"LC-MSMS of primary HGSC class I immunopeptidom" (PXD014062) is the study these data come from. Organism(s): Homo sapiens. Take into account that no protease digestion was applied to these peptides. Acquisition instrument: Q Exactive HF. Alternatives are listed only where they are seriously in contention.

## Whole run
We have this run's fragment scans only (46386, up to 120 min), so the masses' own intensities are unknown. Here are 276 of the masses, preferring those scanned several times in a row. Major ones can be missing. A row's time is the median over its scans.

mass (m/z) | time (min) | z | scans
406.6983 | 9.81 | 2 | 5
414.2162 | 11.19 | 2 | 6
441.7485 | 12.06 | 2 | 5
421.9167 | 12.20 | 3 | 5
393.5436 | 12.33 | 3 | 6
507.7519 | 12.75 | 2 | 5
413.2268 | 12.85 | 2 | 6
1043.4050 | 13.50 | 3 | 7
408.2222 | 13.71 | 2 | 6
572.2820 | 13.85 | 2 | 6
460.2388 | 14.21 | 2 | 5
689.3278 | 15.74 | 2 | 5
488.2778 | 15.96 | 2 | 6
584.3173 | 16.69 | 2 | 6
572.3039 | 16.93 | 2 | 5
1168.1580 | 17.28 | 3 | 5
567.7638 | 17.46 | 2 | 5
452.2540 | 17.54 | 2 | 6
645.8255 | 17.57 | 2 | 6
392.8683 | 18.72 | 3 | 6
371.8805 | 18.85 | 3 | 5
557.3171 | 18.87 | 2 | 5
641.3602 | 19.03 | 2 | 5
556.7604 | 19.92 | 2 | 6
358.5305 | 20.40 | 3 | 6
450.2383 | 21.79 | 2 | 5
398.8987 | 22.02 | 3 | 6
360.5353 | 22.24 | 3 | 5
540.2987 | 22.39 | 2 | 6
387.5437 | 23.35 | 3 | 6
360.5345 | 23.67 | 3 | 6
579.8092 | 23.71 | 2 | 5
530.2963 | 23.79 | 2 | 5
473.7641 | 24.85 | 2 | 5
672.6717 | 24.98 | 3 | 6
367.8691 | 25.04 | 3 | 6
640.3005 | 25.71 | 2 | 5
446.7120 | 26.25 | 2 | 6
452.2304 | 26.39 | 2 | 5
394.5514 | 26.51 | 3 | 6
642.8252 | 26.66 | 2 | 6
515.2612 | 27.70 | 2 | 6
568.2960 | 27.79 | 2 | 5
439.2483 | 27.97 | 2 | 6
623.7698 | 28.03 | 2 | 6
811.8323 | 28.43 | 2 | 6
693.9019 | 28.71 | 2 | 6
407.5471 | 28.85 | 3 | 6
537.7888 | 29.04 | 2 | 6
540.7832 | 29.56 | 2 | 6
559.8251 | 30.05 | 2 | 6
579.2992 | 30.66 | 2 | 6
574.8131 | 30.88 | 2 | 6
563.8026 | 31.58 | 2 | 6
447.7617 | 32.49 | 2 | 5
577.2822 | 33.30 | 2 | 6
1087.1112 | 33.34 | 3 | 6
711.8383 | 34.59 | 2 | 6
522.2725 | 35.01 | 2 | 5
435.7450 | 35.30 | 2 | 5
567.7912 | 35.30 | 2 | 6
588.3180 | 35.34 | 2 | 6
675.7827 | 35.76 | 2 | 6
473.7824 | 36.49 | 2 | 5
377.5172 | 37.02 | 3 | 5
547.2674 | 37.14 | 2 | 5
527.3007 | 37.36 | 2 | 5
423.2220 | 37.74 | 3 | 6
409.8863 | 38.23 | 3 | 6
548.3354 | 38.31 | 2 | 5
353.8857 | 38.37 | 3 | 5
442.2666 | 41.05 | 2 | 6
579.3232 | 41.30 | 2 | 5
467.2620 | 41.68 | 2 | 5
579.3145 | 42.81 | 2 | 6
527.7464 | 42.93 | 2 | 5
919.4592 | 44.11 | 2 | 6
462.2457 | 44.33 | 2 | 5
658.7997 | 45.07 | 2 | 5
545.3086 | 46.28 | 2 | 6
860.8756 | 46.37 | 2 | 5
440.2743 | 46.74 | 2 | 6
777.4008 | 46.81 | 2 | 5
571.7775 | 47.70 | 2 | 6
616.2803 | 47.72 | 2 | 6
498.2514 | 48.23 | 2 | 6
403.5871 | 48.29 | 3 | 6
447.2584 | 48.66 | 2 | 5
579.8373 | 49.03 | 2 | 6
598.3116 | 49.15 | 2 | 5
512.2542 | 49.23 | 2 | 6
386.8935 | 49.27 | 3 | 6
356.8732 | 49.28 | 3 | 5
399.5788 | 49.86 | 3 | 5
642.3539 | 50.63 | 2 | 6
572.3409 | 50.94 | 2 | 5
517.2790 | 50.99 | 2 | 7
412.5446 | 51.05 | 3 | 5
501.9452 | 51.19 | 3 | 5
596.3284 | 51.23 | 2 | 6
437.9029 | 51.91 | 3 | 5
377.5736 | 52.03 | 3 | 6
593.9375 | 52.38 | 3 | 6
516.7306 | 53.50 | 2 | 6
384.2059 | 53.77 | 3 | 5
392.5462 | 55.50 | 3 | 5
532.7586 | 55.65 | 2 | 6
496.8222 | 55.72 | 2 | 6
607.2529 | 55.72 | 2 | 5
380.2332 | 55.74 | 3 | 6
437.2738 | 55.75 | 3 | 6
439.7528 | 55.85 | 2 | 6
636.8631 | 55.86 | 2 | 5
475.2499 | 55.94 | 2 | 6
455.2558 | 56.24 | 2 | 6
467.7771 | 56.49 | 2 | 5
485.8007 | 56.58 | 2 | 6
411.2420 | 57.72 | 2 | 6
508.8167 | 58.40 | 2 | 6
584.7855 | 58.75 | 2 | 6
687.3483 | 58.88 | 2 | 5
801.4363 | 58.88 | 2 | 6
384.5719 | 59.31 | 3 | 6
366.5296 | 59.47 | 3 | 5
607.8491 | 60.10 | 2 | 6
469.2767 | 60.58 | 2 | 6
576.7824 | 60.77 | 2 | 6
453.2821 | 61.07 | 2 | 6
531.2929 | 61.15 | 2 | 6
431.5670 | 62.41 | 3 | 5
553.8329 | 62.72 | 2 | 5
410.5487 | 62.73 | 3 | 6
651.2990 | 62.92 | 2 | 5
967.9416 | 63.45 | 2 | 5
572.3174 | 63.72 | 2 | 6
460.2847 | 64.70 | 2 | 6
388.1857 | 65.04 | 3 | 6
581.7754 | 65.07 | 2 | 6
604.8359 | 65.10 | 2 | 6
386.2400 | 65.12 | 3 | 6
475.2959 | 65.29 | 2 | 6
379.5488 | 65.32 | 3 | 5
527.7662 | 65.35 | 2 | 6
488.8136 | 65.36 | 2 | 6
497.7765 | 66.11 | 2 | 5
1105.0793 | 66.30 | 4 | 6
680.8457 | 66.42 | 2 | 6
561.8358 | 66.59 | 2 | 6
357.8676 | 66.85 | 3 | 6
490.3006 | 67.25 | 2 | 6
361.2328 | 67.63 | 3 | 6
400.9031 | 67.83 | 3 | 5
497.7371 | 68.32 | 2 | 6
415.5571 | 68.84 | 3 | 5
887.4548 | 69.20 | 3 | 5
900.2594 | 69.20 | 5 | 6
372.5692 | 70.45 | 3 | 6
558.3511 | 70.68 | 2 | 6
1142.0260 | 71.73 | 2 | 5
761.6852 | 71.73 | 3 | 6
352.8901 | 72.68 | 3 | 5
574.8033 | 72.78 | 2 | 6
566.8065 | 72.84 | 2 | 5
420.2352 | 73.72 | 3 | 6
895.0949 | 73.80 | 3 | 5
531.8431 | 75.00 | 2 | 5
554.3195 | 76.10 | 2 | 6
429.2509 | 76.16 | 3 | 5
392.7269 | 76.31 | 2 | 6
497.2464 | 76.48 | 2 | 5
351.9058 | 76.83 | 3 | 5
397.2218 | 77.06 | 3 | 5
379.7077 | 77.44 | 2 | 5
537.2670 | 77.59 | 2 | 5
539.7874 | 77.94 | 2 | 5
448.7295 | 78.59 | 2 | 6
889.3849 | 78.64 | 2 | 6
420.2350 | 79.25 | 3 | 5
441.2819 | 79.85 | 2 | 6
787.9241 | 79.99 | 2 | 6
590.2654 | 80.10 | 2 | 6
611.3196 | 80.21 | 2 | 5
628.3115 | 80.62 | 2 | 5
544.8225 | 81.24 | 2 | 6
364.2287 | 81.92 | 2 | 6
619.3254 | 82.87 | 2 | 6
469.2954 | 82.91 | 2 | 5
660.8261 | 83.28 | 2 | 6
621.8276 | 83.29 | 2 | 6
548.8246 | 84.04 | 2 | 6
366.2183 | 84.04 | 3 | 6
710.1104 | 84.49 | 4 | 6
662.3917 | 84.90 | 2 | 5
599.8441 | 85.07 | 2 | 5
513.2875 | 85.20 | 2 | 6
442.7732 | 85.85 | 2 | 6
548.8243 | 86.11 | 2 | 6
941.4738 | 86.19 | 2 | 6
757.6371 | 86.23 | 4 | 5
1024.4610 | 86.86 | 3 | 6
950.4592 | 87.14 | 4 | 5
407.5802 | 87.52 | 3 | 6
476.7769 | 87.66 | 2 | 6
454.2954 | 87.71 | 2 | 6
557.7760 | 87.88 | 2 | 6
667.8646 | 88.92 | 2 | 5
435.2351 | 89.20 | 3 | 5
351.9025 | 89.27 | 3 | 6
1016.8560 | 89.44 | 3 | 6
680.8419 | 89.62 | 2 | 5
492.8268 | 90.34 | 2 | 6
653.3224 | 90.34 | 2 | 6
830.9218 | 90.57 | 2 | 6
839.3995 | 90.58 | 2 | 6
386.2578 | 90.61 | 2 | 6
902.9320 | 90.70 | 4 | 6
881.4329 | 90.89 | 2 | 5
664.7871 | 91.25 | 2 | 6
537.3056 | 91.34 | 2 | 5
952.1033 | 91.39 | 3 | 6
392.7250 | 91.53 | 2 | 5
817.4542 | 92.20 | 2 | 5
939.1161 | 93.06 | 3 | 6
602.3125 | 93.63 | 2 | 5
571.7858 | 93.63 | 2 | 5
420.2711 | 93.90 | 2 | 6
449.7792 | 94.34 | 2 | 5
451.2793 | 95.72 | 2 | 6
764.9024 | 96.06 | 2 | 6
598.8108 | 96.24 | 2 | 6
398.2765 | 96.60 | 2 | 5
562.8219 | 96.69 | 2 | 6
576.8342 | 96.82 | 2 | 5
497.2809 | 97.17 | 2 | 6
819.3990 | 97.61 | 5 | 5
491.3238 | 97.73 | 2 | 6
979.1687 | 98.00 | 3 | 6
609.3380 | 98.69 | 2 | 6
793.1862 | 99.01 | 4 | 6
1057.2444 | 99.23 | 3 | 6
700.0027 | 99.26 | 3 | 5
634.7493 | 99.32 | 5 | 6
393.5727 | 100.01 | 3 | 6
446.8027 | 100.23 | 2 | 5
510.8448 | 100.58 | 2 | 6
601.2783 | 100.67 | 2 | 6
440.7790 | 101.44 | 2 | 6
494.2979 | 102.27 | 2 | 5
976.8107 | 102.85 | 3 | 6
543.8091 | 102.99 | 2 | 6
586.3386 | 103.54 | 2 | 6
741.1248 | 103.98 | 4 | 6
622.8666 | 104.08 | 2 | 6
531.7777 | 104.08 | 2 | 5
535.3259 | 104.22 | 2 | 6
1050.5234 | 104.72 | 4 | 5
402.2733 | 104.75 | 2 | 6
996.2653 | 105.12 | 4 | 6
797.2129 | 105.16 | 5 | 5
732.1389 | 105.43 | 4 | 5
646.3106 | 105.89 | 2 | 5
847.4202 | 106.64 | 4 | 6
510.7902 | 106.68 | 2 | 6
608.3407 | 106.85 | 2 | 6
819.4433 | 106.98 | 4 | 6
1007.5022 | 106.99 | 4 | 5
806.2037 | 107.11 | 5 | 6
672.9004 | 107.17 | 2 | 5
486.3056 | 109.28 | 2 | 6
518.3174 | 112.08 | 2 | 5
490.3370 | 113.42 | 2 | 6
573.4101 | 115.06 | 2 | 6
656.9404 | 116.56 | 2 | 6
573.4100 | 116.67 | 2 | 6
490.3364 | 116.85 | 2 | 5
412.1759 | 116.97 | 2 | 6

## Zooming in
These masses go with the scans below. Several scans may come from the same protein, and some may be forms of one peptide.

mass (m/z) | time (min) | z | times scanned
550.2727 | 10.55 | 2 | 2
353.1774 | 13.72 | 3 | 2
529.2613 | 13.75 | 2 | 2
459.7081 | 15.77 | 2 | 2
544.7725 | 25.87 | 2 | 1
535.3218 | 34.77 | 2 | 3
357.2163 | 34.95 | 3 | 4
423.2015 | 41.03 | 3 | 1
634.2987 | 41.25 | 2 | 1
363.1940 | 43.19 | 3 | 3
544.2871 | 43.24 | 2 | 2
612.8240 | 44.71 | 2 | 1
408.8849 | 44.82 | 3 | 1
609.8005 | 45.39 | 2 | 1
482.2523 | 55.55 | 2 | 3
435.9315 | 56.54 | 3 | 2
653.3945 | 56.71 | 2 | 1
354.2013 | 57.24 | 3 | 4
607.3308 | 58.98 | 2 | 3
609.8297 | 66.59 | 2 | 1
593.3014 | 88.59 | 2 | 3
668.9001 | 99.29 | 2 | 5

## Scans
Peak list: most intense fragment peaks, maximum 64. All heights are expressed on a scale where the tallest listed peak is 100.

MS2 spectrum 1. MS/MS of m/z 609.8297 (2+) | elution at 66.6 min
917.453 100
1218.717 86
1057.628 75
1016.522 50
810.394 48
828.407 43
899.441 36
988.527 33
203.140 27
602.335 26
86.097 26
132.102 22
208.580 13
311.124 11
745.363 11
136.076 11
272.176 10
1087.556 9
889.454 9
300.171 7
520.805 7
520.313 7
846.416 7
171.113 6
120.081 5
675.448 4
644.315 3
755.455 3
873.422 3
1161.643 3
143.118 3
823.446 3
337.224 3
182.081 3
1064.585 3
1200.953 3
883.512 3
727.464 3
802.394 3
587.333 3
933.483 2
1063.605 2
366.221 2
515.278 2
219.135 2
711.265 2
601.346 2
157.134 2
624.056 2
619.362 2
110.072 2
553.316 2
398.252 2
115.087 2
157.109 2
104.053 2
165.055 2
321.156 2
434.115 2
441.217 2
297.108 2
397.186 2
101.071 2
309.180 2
Possible sequences:
#1 RLMNETTAVAL (confidence 0.99)
Interpreted peaks: [(132.102, "y1"), (203.140, "y2"), (515.278, "b4"), (644.315, "b5"), (745.363, "b6"), (846.416, "b7"), (917.453, "b8"), (1016.522, "b9"), (1087.556, "b10"), (828.407, "b7-18"), (899.441, "b8-18"), (889.454, "a8"), (988.527, "a9"), (143.118, "int AV-28"), (171.113, "int AV"), (86.097, "immonium L/I"), (104.053, "immonium M")]

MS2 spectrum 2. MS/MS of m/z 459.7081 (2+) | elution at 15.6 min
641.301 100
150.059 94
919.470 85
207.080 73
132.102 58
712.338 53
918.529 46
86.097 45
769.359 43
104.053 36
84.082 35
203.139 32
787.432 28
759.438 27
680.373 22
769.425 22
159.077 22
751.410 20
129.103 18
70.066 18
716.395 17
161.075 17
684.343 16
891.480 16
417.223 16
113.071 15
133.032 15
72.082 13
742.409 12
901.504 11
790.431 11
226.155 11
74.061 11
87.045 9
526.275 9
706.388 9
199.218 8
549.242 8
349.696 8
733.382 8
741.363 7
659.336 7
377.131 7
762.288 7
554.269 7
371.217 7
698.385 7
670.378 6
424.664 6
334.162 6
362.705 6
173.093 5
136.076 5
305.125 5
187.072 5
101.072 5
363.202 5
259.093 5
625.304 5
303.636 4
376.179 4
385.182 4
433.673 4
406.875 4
Possible sequences:
#1 SPRGQDAGM (confidence 0.95)
Interpreted peaks: [(150.059, "y1"), (207.080, "y2"), (526.275, "b5"), (641.301, "b6"), (712.338, "b7"), (769.359, "b8"), (385.182, "b8^2"), (376.179, "b8-18^2"), (684.343, "a7"), (741.363, "a8"), (554.269, "int PRGQD"), (625.304, "int PRGQDA"), (70.066, "immonium P"), (101.072, "immonium Q"), (104.053, "immonium M")]

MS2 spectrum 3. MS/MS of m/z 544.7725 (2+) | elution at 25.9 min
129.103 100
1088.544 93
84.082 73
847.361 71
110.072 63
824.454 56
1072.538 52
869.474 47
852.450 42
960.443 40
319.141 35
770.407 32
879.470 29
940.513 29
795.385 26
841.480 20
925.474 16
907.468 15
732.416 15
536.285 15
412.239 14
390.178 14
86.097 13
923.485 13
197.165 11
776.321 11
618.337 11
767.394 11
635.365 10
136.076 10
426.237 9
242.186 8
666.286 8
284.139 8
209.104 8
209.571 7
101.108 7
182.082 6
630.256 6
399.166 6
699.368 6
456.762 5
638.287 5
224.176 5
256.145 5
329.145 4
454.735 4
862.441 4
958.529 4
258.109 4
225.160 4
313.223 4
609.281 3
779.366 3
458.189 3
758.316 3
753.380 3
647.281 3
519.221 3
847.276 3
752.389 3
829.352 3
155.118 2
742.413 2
Possible sequences:
#1 KLAEQEAHY (confidence 0.99)
Interpreted peaks: [(182.082, "y1"), (319.141, "y2"), (390.178, "y3"), (519.221, "y4"), (647.281, "y5"), (776.321, "y6"), (847.361, "y7"), (960.443, "y8"), (242.186, "b2"), (313.223, "b3"), (699.368, "b6"), (770.407, "b7"), (907.468, "b8"), (630.256, "y5-17"), (758.316, "y6-18"), (829.352, "y7-18"), (224.176, "b2-18"), (225.160, "b2-17"), (752.389, "b7-18"), (753.380, "b7-17"), (101.108, "a1"), (742.413, "a7"), (879.470, "a8"), (1088.544, "prec"), (329.145, "int AEQ"), (458.189, "int AEQE"), (84.082, "immonium K-17"), (86.097, "immonium L/I"), (110.072, "immonium H"), (136.076, "immonium Y")]

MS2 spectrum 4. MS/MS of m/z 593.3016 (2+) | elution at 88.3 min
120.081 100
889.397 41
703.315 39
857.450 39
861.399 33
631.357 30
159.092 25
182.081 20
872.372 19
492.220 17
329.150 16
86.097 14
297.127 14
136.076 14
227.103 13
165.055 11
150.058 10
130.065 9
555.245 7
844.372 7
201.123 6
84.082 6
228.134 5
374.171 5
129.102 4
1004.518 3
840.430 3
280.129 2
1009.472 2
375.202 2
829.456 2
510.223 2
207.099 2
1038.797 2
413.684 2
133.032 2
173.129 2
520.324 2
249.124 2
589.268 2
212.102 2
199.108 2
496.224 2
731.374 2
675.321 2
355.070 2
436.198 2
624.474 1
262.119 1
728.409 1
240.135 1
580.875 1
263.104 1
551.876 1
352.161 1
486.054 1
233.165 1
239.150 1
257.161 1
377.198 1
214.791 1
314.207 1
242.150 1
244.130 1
Possible sequences:
#1 KQFGGLPEFY (confidence 0.99)
Interpreted peaks: [(182.081, "y1"), (329.150, "y2"), (555.245, "y4"), (257.161, "b2"), (631.357, "b6"), (728.409, "b7"), (857.450, "b8"), (1004.518, "b9"), (239.150, "b2-18"), (240.135, "b2-17"), (840.430, "b8-17"), (829.456, "a8"), (199.108, "int PE-28"), (227.103, "int PE"), (228.134, "int GGL"), (262.119, "int FGG"), (374.171, "int PEF"), (375.202, "int FGGL"), (84.082, "immonium K-17"), (86.097, "immonium L/I"), (120.081, "immonium F"), (136.076, "immonium Y")]

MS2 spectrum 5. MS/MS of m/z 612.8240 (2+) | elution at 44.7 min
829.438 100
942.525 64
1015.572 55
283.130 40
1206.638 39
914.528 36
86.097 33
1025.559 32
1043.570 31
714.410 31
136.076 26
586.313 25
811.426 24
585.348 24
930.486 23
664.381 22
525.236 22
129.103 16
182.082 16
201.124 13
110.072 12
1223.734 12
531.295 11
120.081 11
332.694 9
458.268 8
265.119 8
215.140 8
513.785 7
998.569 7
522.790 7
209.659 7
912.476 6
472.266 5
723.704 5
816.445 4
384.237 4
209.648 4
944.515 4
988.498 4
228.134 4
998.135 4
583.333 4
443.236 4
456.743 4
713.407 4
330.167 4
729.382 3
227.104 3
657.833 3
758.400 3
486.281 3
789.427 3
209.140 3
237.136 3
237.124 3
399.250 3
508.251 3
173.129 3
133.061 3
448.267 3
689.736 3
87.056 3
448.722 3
Possible sequences:
#1 VQRAMKDLTY (confidence 0.99)
Interpreted peaks: [(182.082, "y1"), (283.130, "y2"), (228.134, "b2"), (384.237, "b3"), (586.313, "b5"), (714.410, "b6"), (829.438, "b7"), (942.525, "b8"), (1043.570, "b9"), (265.119, "y2-18"), (811.426, "b7-18"), (1025.559, "b9-18"), (914.528, "a8"), (1015.572, "a9"), (215.140, "int LT"), (330.167, "int DLT"), (86.097, "immonium L/I"), (136.076, "immonium Y")]

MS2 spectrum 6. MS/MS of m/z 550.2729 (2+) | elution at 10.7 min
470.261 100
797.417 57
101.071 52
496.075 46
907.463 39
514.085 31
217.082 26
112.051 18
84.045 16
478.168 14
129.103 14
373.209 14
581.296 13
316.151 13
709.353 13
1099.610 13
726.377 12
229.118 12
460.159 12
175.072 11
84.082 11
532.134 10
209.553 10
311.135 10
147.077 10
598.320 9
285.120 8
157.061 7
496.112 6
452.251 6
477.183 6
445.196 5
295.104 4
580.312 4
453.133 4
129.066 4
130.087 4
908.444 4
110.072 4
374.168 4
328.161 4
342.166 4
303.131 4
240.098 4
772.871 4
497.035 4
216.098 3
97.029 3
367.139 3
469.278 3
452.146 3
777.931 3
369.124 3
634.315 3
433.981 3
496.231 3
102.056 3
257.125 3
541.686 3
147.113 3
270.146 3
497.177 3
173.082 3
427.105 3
Possible sequences:
#1 SSQAQQPPEK (confidence 0.99)
Interpreted peaks: [(147.113, "y1"), (373.209, "y3"), (470.261, "y4"), (598.320, "y5"), (726.377, "y6"), (797.417, "y7"), (175.072, "b2"), (303.131, "b3"), (374.168, "b4"), (129.103, "y1-18"), (130.087, "y1-17"), (452.251, "y4-18"), (580.312, "y5-18"), (581.296, "y5-17"), (709.353, "y6-17"), (907.463, "y8-18"), (908.444, "y8-17"), (157.061, "b2-18"), (285.120, "b3-18"), (147.077, "a2"), (216.098, "int SQ"), (257.125, "int QQ"), (328.161, "int QAQ"), (84.045, "immonium E-18"), (84.082, "immonium K-17"), (101.071, "immonium Q"), (102.056, "immonium E")]

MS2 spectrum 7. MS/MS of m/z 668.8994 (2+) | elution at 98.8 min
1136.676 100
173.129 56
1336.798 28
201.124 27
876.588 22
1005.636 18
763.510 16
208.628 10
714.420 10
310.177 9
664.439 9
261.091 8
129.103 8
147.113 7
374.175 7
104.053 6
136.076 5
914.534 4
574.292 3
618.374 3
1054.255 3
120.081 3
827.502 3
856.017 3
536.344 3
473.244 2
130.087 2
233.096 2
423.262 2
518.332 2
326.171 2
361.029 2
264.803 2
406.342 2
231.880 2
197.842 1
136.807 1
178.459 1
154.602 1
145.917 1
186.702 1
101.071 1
Possible sequences:
#1 TVMELVKIIYK (confidence 0.99)
Interpreted peaks: [(147.113, "y1"), (310.177, "y2"), (423.262, "y3"), (536.344, "y4"), (664.439, "y5"), (763.510, "y6"), (876.588, "y7"), (1005.636, "y8"), (1136.676, "y9"), (618.374, "y10^2"), (201.124, "b2"), (574.292, "b5"), (914.534, "b8"), (129.103, "y1-18"), (130.087, "y1-17"), (518.332, "y4-18"), (173.129, "a2"), (1336.798, "prec"), (233.096, "int ME-28"), (261.091, "int ME"), (374.175, "int MEL"), (473.244, "int VMEL"), (104.053, "immonium M"), (136.076, "immonium Y")]

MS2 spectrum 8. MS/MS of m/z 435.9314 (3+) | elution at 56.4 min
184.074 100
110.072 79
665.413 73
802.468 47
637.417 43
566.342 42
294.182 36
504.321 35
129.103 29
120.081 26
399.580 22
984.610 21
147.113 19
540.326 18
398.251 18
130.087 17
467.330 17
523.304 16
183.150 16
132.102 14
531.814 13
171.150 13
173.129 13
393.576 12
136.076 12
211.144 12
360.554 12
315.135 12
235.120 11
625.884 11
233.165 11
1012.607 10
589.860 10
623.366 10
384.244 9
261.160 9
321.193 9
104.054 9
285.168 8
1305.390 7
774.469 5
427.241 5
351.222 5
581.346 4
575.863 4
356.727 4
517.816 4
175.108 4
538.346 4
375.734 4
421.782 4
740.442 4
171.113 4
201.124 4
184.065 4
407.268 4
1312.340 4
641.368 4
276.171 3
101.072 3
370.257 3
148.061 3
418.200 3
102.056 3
Possible sequences:
#1 RQLPAVHPIFK (confidence 0.99)
Interpreted peaks: [(147.113, "y1"), (294.182, "y2"), (407.268, "y3"), (504.321, "y4"), (641.368, "y5"), (321.193, "y5^2"), (740.442, "y6"), (285.168, "b2"), (398.251, "b3"), (566.342, "b5"), (665.413, "b6"), (802.468, "b7"), (1012.607, "b9"), (129.103, "y1-18"), (130.087, "y1-17"), (276.171, "y2-18"), (370.257, "a3"), (538.346, "a5"), (637.417, "a6"), (984.610, "a9"), (171.113, "int AV"), (183.150, "int LP-28"), (211.144, "int LP"), (233.165, "int IF-28"), (235.120, "int HP"), (261.160, "int IF"), (101.072, "immonium Q"), (110.072, "immonium H"), (120.081, "immonium F")]

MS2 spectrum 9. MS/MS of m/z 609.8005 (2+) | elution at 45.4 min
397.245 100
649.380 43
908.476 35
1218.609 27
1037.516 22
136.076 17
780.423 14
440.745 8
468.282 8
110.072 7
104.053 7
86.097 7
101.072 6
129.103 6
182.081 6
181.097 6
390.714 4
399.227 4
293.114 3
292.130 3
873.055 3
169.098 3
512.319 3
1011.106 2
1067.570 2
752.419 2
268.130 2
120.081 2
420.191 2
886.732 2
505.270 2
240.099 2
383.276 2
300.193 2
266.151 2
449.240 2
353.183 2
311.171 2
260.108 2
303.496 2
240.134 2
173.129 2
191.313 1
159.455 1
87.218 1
Possible sequences:
#1 RLIEHMQEY (confidence 0.99)
Interpreted peaks: [(182.081, "y1"), (383.276, "b3"), (512.319, "b4"), (649.380, "b5"), (780.423, "b6"), (390.714, "b6^2"), (908.476, "b7"), (1037.516, "b8"), (293.114, "y2-18"), (752.419, "a6"), (260.108, "int MQ"), (86.097, "immonium L/I"), (101.072, "immonium Q"), (104.053, "immonium M"), (110.072, "immonium H"), (136.076, "immonium Y")]

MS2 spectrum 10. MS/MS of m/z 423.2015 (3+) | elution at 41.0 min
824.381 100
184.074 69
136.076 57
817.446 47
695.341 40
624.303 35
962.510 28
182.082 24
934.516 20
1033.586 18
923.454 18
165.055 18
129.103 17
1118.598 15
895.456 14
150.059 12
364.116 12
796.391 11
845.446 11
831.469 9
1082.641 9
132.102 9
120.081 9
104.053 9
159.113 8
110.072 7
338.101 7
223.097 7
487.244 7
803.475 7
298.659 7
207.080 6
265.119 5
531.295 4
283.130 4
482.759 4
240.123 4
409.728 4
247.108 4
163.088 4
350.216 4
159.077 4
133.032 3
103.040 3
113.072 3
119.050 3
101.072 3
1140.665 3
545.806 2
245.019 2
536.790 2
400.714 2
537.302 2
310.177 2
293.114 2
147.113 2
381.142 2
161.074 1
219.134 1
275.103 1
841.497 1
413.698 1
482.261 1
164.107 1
Possible sequences:
#1 RAMQHAEVYY (confidence 0.99)
Interpreted peaks: [(182.082, "y1"), (487.244, "b4"), (624.303, "b5"), (695.341, "b6"), (824.381, "b7"), (923.454, "b8"), (796.391, "a7"), (895.456, "a8"), (101.072, "immonium Q"), (104.053, "immonium M"), (110.072, "immonium H"), (136.076, "immonium Y")]

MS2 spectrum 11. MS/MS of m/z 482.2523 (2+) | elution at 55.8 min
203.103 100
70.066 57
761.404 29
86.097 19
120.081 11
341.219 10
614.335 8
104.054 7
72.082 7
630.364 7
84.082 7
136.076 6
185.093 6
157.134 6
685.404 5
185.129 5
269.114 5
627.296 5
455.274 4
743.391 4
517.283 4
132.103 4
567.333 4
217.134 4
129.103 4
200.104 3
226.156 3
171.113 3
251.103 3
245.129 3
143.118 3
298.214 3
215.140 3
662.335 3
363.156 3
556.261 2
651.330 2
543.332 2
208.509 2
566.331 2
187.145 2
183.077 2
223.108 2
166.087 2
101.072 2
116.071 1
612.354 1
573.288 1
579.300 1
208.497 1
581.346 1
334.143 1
Possible sequences:
#1 FPKAVSMPS (confidence 0.98)
Interpreted peaks: [(203.103, "y2"), (334.143, "y3"), (245.129, "b2"), (543.332, "b5"), (630.364, "b6"), (761.404, "b7"), (185.093, "y2-18"), (612.354, "b6-18"), (743.391, "b7-18"), (217.134, "a2"), (143.118, "int AV-28"), (171.113, "int AV"), (226.156, "int PK"), (614.335, "int PKAVSM"), (70.066, "immonium P"), (72.082, "immonium V"), (84.082, "immonium K-17"), (104.054, "immonium M"), (120.081, "immonium F")]

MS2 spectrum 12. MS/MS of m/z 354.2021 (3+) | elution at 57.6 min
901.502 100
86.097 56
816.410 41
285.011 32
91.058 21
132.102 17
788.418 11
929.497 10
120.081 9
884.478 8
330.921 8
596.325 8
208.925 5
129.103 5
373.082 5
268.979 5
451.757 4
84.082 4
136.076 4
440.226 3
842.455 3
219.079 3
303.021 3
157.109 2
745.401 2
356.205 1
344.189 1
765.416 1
Possible sequences:
#1 RPADRYGLL (confidence 0.90)
Interpreted peaks: [(132.102, "y1"), (440.226, "b4"), (596.325, "b5"), (816.410, "b7"), (929.497, "b8"), (788.418, "a7"), (901.502, "a8"), (86.097, "immonium L/I"), (136.076, "immonium Y")]

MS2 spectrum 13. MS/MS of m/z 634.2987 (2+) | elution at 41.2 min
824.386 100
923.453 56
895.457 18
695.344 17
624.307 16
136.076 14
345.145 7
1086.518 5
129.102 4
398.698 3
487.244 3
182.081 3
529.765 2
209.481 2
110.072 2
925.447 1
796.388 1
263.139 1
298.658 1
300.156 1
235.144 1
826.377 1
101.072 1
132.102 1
Same neutral mass as scan 10, in a different charge state and at about the same time. Shared peaks include that scan's b4, b5, b6, b7, b8 and y1.
Possible sequences:
#1 RAMQHAEVYY (confidence 0.99)
Interpreted peaks: [(182.081, "y1"), (345.145, "y2"), (487.244, "b4"), (624.307, "b5"), (695.344, "b6"), (824.386, "b7"), (923.453, "b8"), (1086.518, "b9"), (796.388, "a7"), (895.457, "a8"), (235.144, "int VY-28"), (263.139, "int VY"), (300.156, "int AEV"), (101.072, "immonium Q"), (110.072, "immonium H"), (136.076, "immonium Y")]

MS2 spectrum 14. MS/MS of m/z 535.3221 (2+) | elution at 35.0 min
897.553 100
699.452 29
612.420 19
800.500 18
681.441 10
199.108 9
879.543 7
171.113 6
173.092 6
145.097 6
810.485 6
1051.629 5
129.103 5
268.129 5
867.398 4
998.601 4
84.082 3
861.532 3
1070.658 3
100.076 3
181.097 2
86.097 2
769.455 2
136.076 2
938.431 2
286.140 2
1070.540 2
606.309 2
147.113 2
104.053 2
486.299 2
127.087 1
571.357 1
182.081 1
Possible sequences:
#1 ATPTSPIRVK (confidence 0.99)
Interpreted peaks: [(147.113, "y1"), (612.420, "y5"), (699.452, "y6"), (800.500, "y7"), (897.553, "y8"), (998.601, "y9"), (173.092, "b2"), (129.103, "y1-18"), (681.441, "y6-18"), (879.543, "y8-18"), (145.097, "a2"), (171.113, "int TP-28"), (181.097, "int TP-18"), (199.108, "int TP"), (268.129, "int PTS-18"), (286.140, "int PTS"), (84.082, "immonium K-17"), (86.097, "immonium L/I")]

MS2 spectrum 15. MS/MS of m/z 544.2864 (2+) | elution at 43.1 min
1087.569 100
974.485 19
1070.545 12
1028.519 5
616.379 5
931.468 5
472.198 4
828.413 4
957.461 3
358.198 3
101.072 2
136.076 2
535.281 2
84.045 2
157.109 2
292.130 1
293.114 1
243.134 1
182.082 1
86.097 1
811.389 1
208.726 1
Possible sequences:
#1 RPCDISRQL (confidence 0.90)
Interpreted peaks: [(616.379, "y5"), (931.468, "y8"), (472.198, "b4"), (828.413, "b7"), (243.134, "y2-17"), (811.389, "b7-17"), (535.281, "prec-18^2"), (1087.569, "prec"), (84.045, "immonium Q-17"), (86.097, "immonium L/I"), (101.072, "immonium Q")]

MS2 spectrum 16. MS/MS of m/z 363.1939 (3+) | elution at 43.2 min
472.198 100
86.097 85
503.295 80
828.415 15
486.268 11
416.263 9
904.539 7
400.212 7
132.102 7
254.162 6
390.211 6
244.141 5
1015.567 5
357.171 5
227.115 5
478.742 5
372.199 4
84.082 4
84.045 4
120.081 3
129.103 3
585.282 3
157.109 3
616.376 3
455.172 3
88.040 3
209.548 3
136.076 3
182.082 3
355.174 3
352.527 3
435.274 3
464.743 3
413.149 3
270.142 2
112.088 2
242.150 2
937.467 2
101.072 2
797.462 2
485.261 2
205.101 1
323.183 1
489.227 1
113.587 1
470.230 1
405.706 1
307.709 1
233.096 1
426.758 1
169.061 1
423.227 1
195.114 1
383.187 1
Same neutral mass as scan 15, in a different charge state and at about the same time. Recurring here: that scan's b4, b7 and y5.
Possible sequences:
#1 RPCDISRQL (confidence 0.99)
Interpreted peaks: [(132.102, "y1"), (416.263, "y3"), (503.295, "y4"), (616.376, "y5"), (254.162, "b2"), (357.171, "b3"), (472.198, "b4"), (585.282, "b5"), (828.415, "b7"), (478.742, "b8^2"), (242.150, "y2-18"), (486.268, "y4-17"), (455.172, "b4-17"), (405.706, "b7-18^2"), (470.230, "b8-17^2"), (244.141, "int SR"), (372.199, "int SRQ"), (84.045, "immonium Q-17"), (86.097, "immonium L/I"), (88.040, "immonium D"), (101.072, "immonium Q"), (112.088, "immonium R-17")]

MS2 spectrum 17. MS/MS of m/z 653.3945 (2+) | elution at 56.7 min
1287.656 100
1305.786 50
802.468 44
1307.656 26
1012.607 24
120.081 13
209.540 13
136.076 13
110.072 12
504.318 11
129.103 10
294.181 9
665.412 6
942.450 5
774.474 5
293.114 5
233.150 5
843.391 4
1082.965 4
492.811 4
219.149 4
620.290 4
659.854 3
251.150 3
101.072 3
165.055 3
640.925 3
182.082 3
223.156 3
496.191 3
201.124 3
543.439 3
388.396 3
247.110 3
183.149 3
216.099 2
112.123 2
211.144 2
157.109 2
Same neutral mass as scan 8, in a different charge state and at about the same time. The peaks in common include that scan's b6, b7, b9, y2 and y4.
Possible sequences:
#1 RQLPAVHPIFK (confidence 0.90)
Interpreted peaks: [(294.181, "y2"), (504.318, "y4"), (665.412, "b6"), (802.468, "b7"), (1012.607, "b9"), (129.103, "y1-18"), (774.474, "a7"), (1305.786, "prec"), (101.072, "immonium Q"), (110.072, "immonium H"), (120.081, "immonium F")]

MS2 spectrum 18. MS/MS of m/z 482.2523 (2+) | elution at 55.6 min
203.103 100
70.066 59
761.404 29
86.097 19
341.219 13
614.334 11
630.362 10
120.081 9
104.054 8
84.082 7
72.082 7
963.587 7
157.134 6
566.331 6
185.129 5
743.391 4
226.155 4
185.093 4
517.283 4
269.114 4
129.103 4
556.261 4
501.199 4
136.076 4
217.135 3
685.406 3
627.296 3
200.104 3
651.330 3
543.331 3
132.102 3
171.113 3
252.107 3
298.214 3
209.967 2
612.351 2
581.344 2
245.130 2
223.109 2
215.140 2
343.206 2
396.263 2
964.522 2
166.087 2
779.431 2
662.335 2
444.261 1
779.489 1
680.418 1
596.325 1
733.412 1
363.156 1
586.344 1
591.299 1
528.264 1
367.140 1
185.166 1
The same precursor as scan 11 and at about the same time. The peaks in common include that scan's b2, b5, b6, b7 and y2.
Possible sequences:
#1 FPKAVSMPS (confidence 0.95)
Interpreted peaks: [(203.103, "y2"), (245.130, "b2"), (444.261, "b4"), (543.331, "b5"), (630.362, "b6"), (761.404, "b7"), (185.093, "y2-18"), (612.351, "b6-18"), (743.391, "b7-18"), (217.135, "a2"), (733.412, "a7"), (171.113, "int AV"), (226.155, "int PK"), (396.263, "int PKAV"), (614.334, "int PKAVSM"), (70.066, "immonium P"), (72.082, "immonium V"), (84.082, "immonium K-17"), (104.054, "immonium M"), (120.081, "immonium F")]

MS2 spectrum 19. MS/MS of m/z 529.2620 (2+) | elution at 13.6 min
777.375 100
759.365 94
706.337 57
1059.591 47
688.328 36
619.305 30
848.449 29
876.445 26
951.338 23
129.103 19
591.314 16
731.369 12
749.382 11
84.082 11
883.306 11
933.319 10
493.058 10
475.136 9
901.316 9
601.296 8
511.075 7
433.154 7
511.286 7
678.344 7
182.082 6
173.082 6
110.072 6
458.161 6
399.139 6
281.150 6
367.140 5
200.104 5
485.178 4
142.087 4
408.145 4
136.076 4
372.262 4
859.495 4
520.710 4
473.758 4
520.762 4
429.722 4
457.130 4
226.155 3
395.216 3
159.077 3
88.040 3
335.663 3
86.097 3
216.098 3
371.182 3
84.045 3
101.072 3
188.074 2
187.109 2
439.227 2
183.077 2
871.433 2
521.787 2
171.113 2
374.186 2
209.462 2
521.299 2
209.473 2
Possible sequences:
#1 RTHSHSAVY (confidence 0.99)
Interpreted peaks: [(182.082, "y1"), (281.150, "y2"), (395.216, "b3"), (619.305, "b5"), (706.337, "b6"), (777.375, "b7"), (876.445, "b8"), (601.296, "b5-18"), (688.328, "b6-18"), (759.365, "b7-18"), (429.722, "b8-18^2"), (591.314, "a5"), (678.344, "a6"), (749.382, "a7"), (848.449, "a8"), (159.077, "int SA"), (171.113, "int AV"), (110.072, "immonium H"), (136.076, "immonium Y")]

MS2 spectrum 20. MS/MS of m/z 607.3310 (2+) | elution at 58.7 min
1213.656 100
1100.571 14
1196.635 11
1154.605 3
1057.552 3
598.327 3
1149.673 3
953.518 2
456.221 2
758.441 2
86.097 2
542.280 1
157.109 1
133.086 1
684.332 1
Possible sequences:
#1 RPSDEVIREL (confidence 0.90)
Interpreted peaks: [(758.441, "y6"), (1057.552, "y9"), (456.221, "b4"), (684.332, "b6"), (953.518, "b8"), (598.327, "prec-18^2"), (1213.656, "prec"), (86.097, "immonium L/I")]

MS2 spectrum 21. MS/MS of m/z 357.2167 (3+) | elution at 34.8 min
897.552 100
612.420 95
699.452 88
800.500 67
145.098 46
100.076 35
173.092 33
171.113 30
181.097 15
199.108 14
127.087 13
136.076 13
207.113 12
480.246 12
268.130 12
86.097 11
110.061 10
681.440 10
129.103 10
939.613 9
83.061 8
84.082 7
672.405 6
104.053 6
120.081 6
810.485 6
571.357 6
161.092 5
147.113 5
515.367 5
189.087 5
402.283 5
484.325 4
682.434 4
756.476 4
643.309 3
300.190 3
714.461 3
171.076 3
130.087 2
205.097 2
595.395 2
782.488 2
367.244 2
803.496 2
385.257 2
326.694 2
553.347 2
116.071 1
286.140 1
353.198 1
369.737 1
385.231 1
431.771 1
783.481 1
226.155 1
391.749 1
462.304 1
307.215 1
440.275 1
The same neutral mass as scan 14, at another charge and at about the same time. The peaks in common include scan 14's b2, y1, y5, y6, y7 and y8.
Possible sequences:
#1 ATPTSPIRVK (confidence 0.99)
Interpreted peaks: [(147.113, "y1"), (402.283, "y3"), (515.367, "y4"), (612.420, "y5"), (699.452, "y6"), (800.500, "y7"), (897.552, "y8"), (173.092, "b2"), (129.103, "y1-18"), (130.087, "y1-17"), (385.257, "y3-17"), (595.395, "y5-17"), (681.440, "y6-18"), (782.488, "y7-18"), (783.481, "y7-17"), (391.749, "y7-18^2"), (440.275, "y8-18^2"), (145.098, "a2"), (161.092, "int TS-28"), (171.076, "int TS-18"), (171.113, "int TP-28"), (181.097, "int TP-18"), (189.087, "int TS"), (199.108, "int TP"), (268.130, "int PTS-18"), (286.140, "int PTS"), (367.244, "int PIR"), (84.082, "immonium K-17"), (86.097, "immonium L/I")]

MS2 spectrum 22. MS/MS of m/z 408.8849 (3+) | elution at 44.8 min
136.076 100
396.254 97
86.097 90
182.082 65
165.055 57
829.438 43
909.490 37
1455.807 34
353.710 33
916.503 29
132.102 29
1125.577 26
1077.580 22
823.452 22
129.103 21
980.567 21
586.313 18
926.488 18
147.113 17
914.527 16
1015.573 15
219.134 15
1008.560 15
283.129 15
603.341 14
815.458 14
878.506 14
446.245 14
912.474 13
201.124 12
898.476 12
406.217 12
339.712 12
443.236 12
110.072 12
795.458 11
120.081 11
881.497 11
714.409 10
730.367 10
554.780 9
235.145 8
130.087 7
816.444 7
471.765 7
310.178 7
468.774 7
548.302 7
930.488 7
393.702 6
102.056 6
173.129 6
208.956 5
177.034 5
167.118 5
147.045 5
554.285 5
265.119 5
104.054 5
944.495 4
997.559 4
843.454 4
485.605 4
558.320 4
The same neutral mass as scan 5, at another charge and at about the same time. Shared peaks include that scan's b5, b6, b7, y1 and y2.
Possible sequences:
#1 VQRAMKDLTY (confidence 0.99)
Interpreted peaks: [(182.082, "y1"), (283.129, "y2"), (1125.577, "y9"), (586.313, "b5"), (714.409, "b6"), (829.438, "b7"), (471.765, "b8^2"), (265.119, "y2-18"), (554.285, "y9-18^2"), (554.780, "y9-17^2"), (219.134, "b4-18^2"), (406.217, "b7-18^2"), (558.320, "a5"), (86.097, "immonium L/I"), (104.054, "immonium M"), (136.076, "immonium Y")]

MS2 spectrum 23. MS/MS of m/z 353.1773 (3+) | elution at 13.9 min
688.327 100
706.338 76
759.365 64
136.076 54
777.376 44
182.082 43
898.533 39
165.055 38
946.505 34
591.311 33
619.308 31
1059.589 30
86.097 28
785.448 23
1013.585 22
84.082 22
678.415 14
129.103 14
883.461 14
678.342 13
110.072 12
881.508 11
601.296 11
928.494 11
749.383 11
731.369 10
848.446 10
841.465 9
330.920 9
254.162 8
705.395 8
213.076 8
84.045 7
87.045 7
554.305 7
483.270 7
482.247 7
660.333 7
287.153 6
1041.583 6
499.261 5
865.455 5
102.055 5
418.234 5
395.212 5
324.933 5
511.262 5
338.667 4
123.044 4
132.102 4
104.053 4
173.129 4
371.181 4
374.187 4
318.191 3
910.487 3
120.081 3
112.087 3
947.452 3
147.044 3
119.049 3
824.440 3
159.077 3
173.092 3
Same neutral mass as scan 19, at another charge and at about the same time. Recurring here: that scan's b3, b5, b6, b7 and y1.
Possible sequences:
#1 RTHSHSAVY (confidence 0.99)
Interpreted peaks: [(182.082, "y1"), (395.212, "b3"), (482.247, "b4"), (619.308, "b5"), (706.338, "b6"), (777.376, "b7"), (601.296, "b5-18"), (688.327, "b6-18"), (759.365, "b7-18"), (591.311, "a5"), (678.342, "a6"), (749.383, "a7"), (159.077, "int SA"), (110.072, "immonium H"), (112.087, "immonium R-17"), (136.076, "immonium Y")]

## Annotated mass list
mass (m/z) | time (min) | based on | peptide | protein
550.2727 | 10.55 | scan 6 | SSQAQQPPEK | POF1B
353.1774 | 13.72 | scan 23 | RTHSHSAVY | SPTLC2
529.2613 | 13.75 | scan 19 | RTHSHSAVY | SPTLC2
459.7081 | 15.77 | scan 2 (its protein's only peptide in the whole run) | SPRGQDAGM | ST6GALNAC1 (rests on one peptide)
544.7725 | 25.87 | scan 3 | KLAEQEAHY | GIMAP4
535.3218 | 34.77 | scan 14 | ATPTSPIRVK | FLNA
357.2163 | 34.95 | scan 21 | ATPTSPIRVK | FLNA
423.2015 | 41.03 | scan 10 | RAMQHAEVYY | PBDC1
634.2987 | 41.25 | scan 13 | RAMQHAEVYY | PBDC1
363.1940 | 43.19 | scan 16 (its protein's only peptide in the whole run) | RPCDISRQL | PAX8 (or a close relative) (rests on one peptide)
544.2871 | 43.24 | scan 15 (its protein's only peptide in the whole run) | RPCDISRQL | PAX8 (or a close relative) (rests on one peptide)
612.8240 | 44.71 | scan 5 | VQRAMKDLTY | ALOX5
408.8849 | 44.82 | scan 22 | VQRAMKDLTY | ALOX5
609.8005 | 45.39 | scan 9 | RLIEHMQEY | CASP1
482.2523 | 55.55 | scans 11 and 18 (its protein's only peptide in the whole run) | FPKAVSMPS | APOB (rests on one peptide)
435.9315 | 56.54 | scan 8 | RQLPAVHPIFK | ALOX5
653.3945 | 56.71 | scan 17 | RQLPAVHPIFK | ALOX5
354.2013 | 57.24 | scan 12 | RPADRYGLL | MYBBP1A
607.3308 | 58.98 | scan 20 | RPSDEVIREL | ITPK1
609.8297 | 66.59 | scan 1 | RLMNETTAVAL | HSPA4 (or a close relative)
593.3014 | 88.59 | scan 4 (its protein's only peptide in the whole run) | KQFGGLPEFY | EDEM2 (rests on one peptide)
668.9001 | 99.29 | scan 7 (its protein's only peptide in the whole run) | TVMELVKIIYK | LACTB2 (rests on one peptide)

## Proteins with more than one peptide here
- Scans 5, 8, 17 and 22: 2 peptides of Polyunsaturated fatty acid 5-lipoxygenase (ALOX5, P09917). These scans cover residues 385-395 and 437-446 of its 674 residues.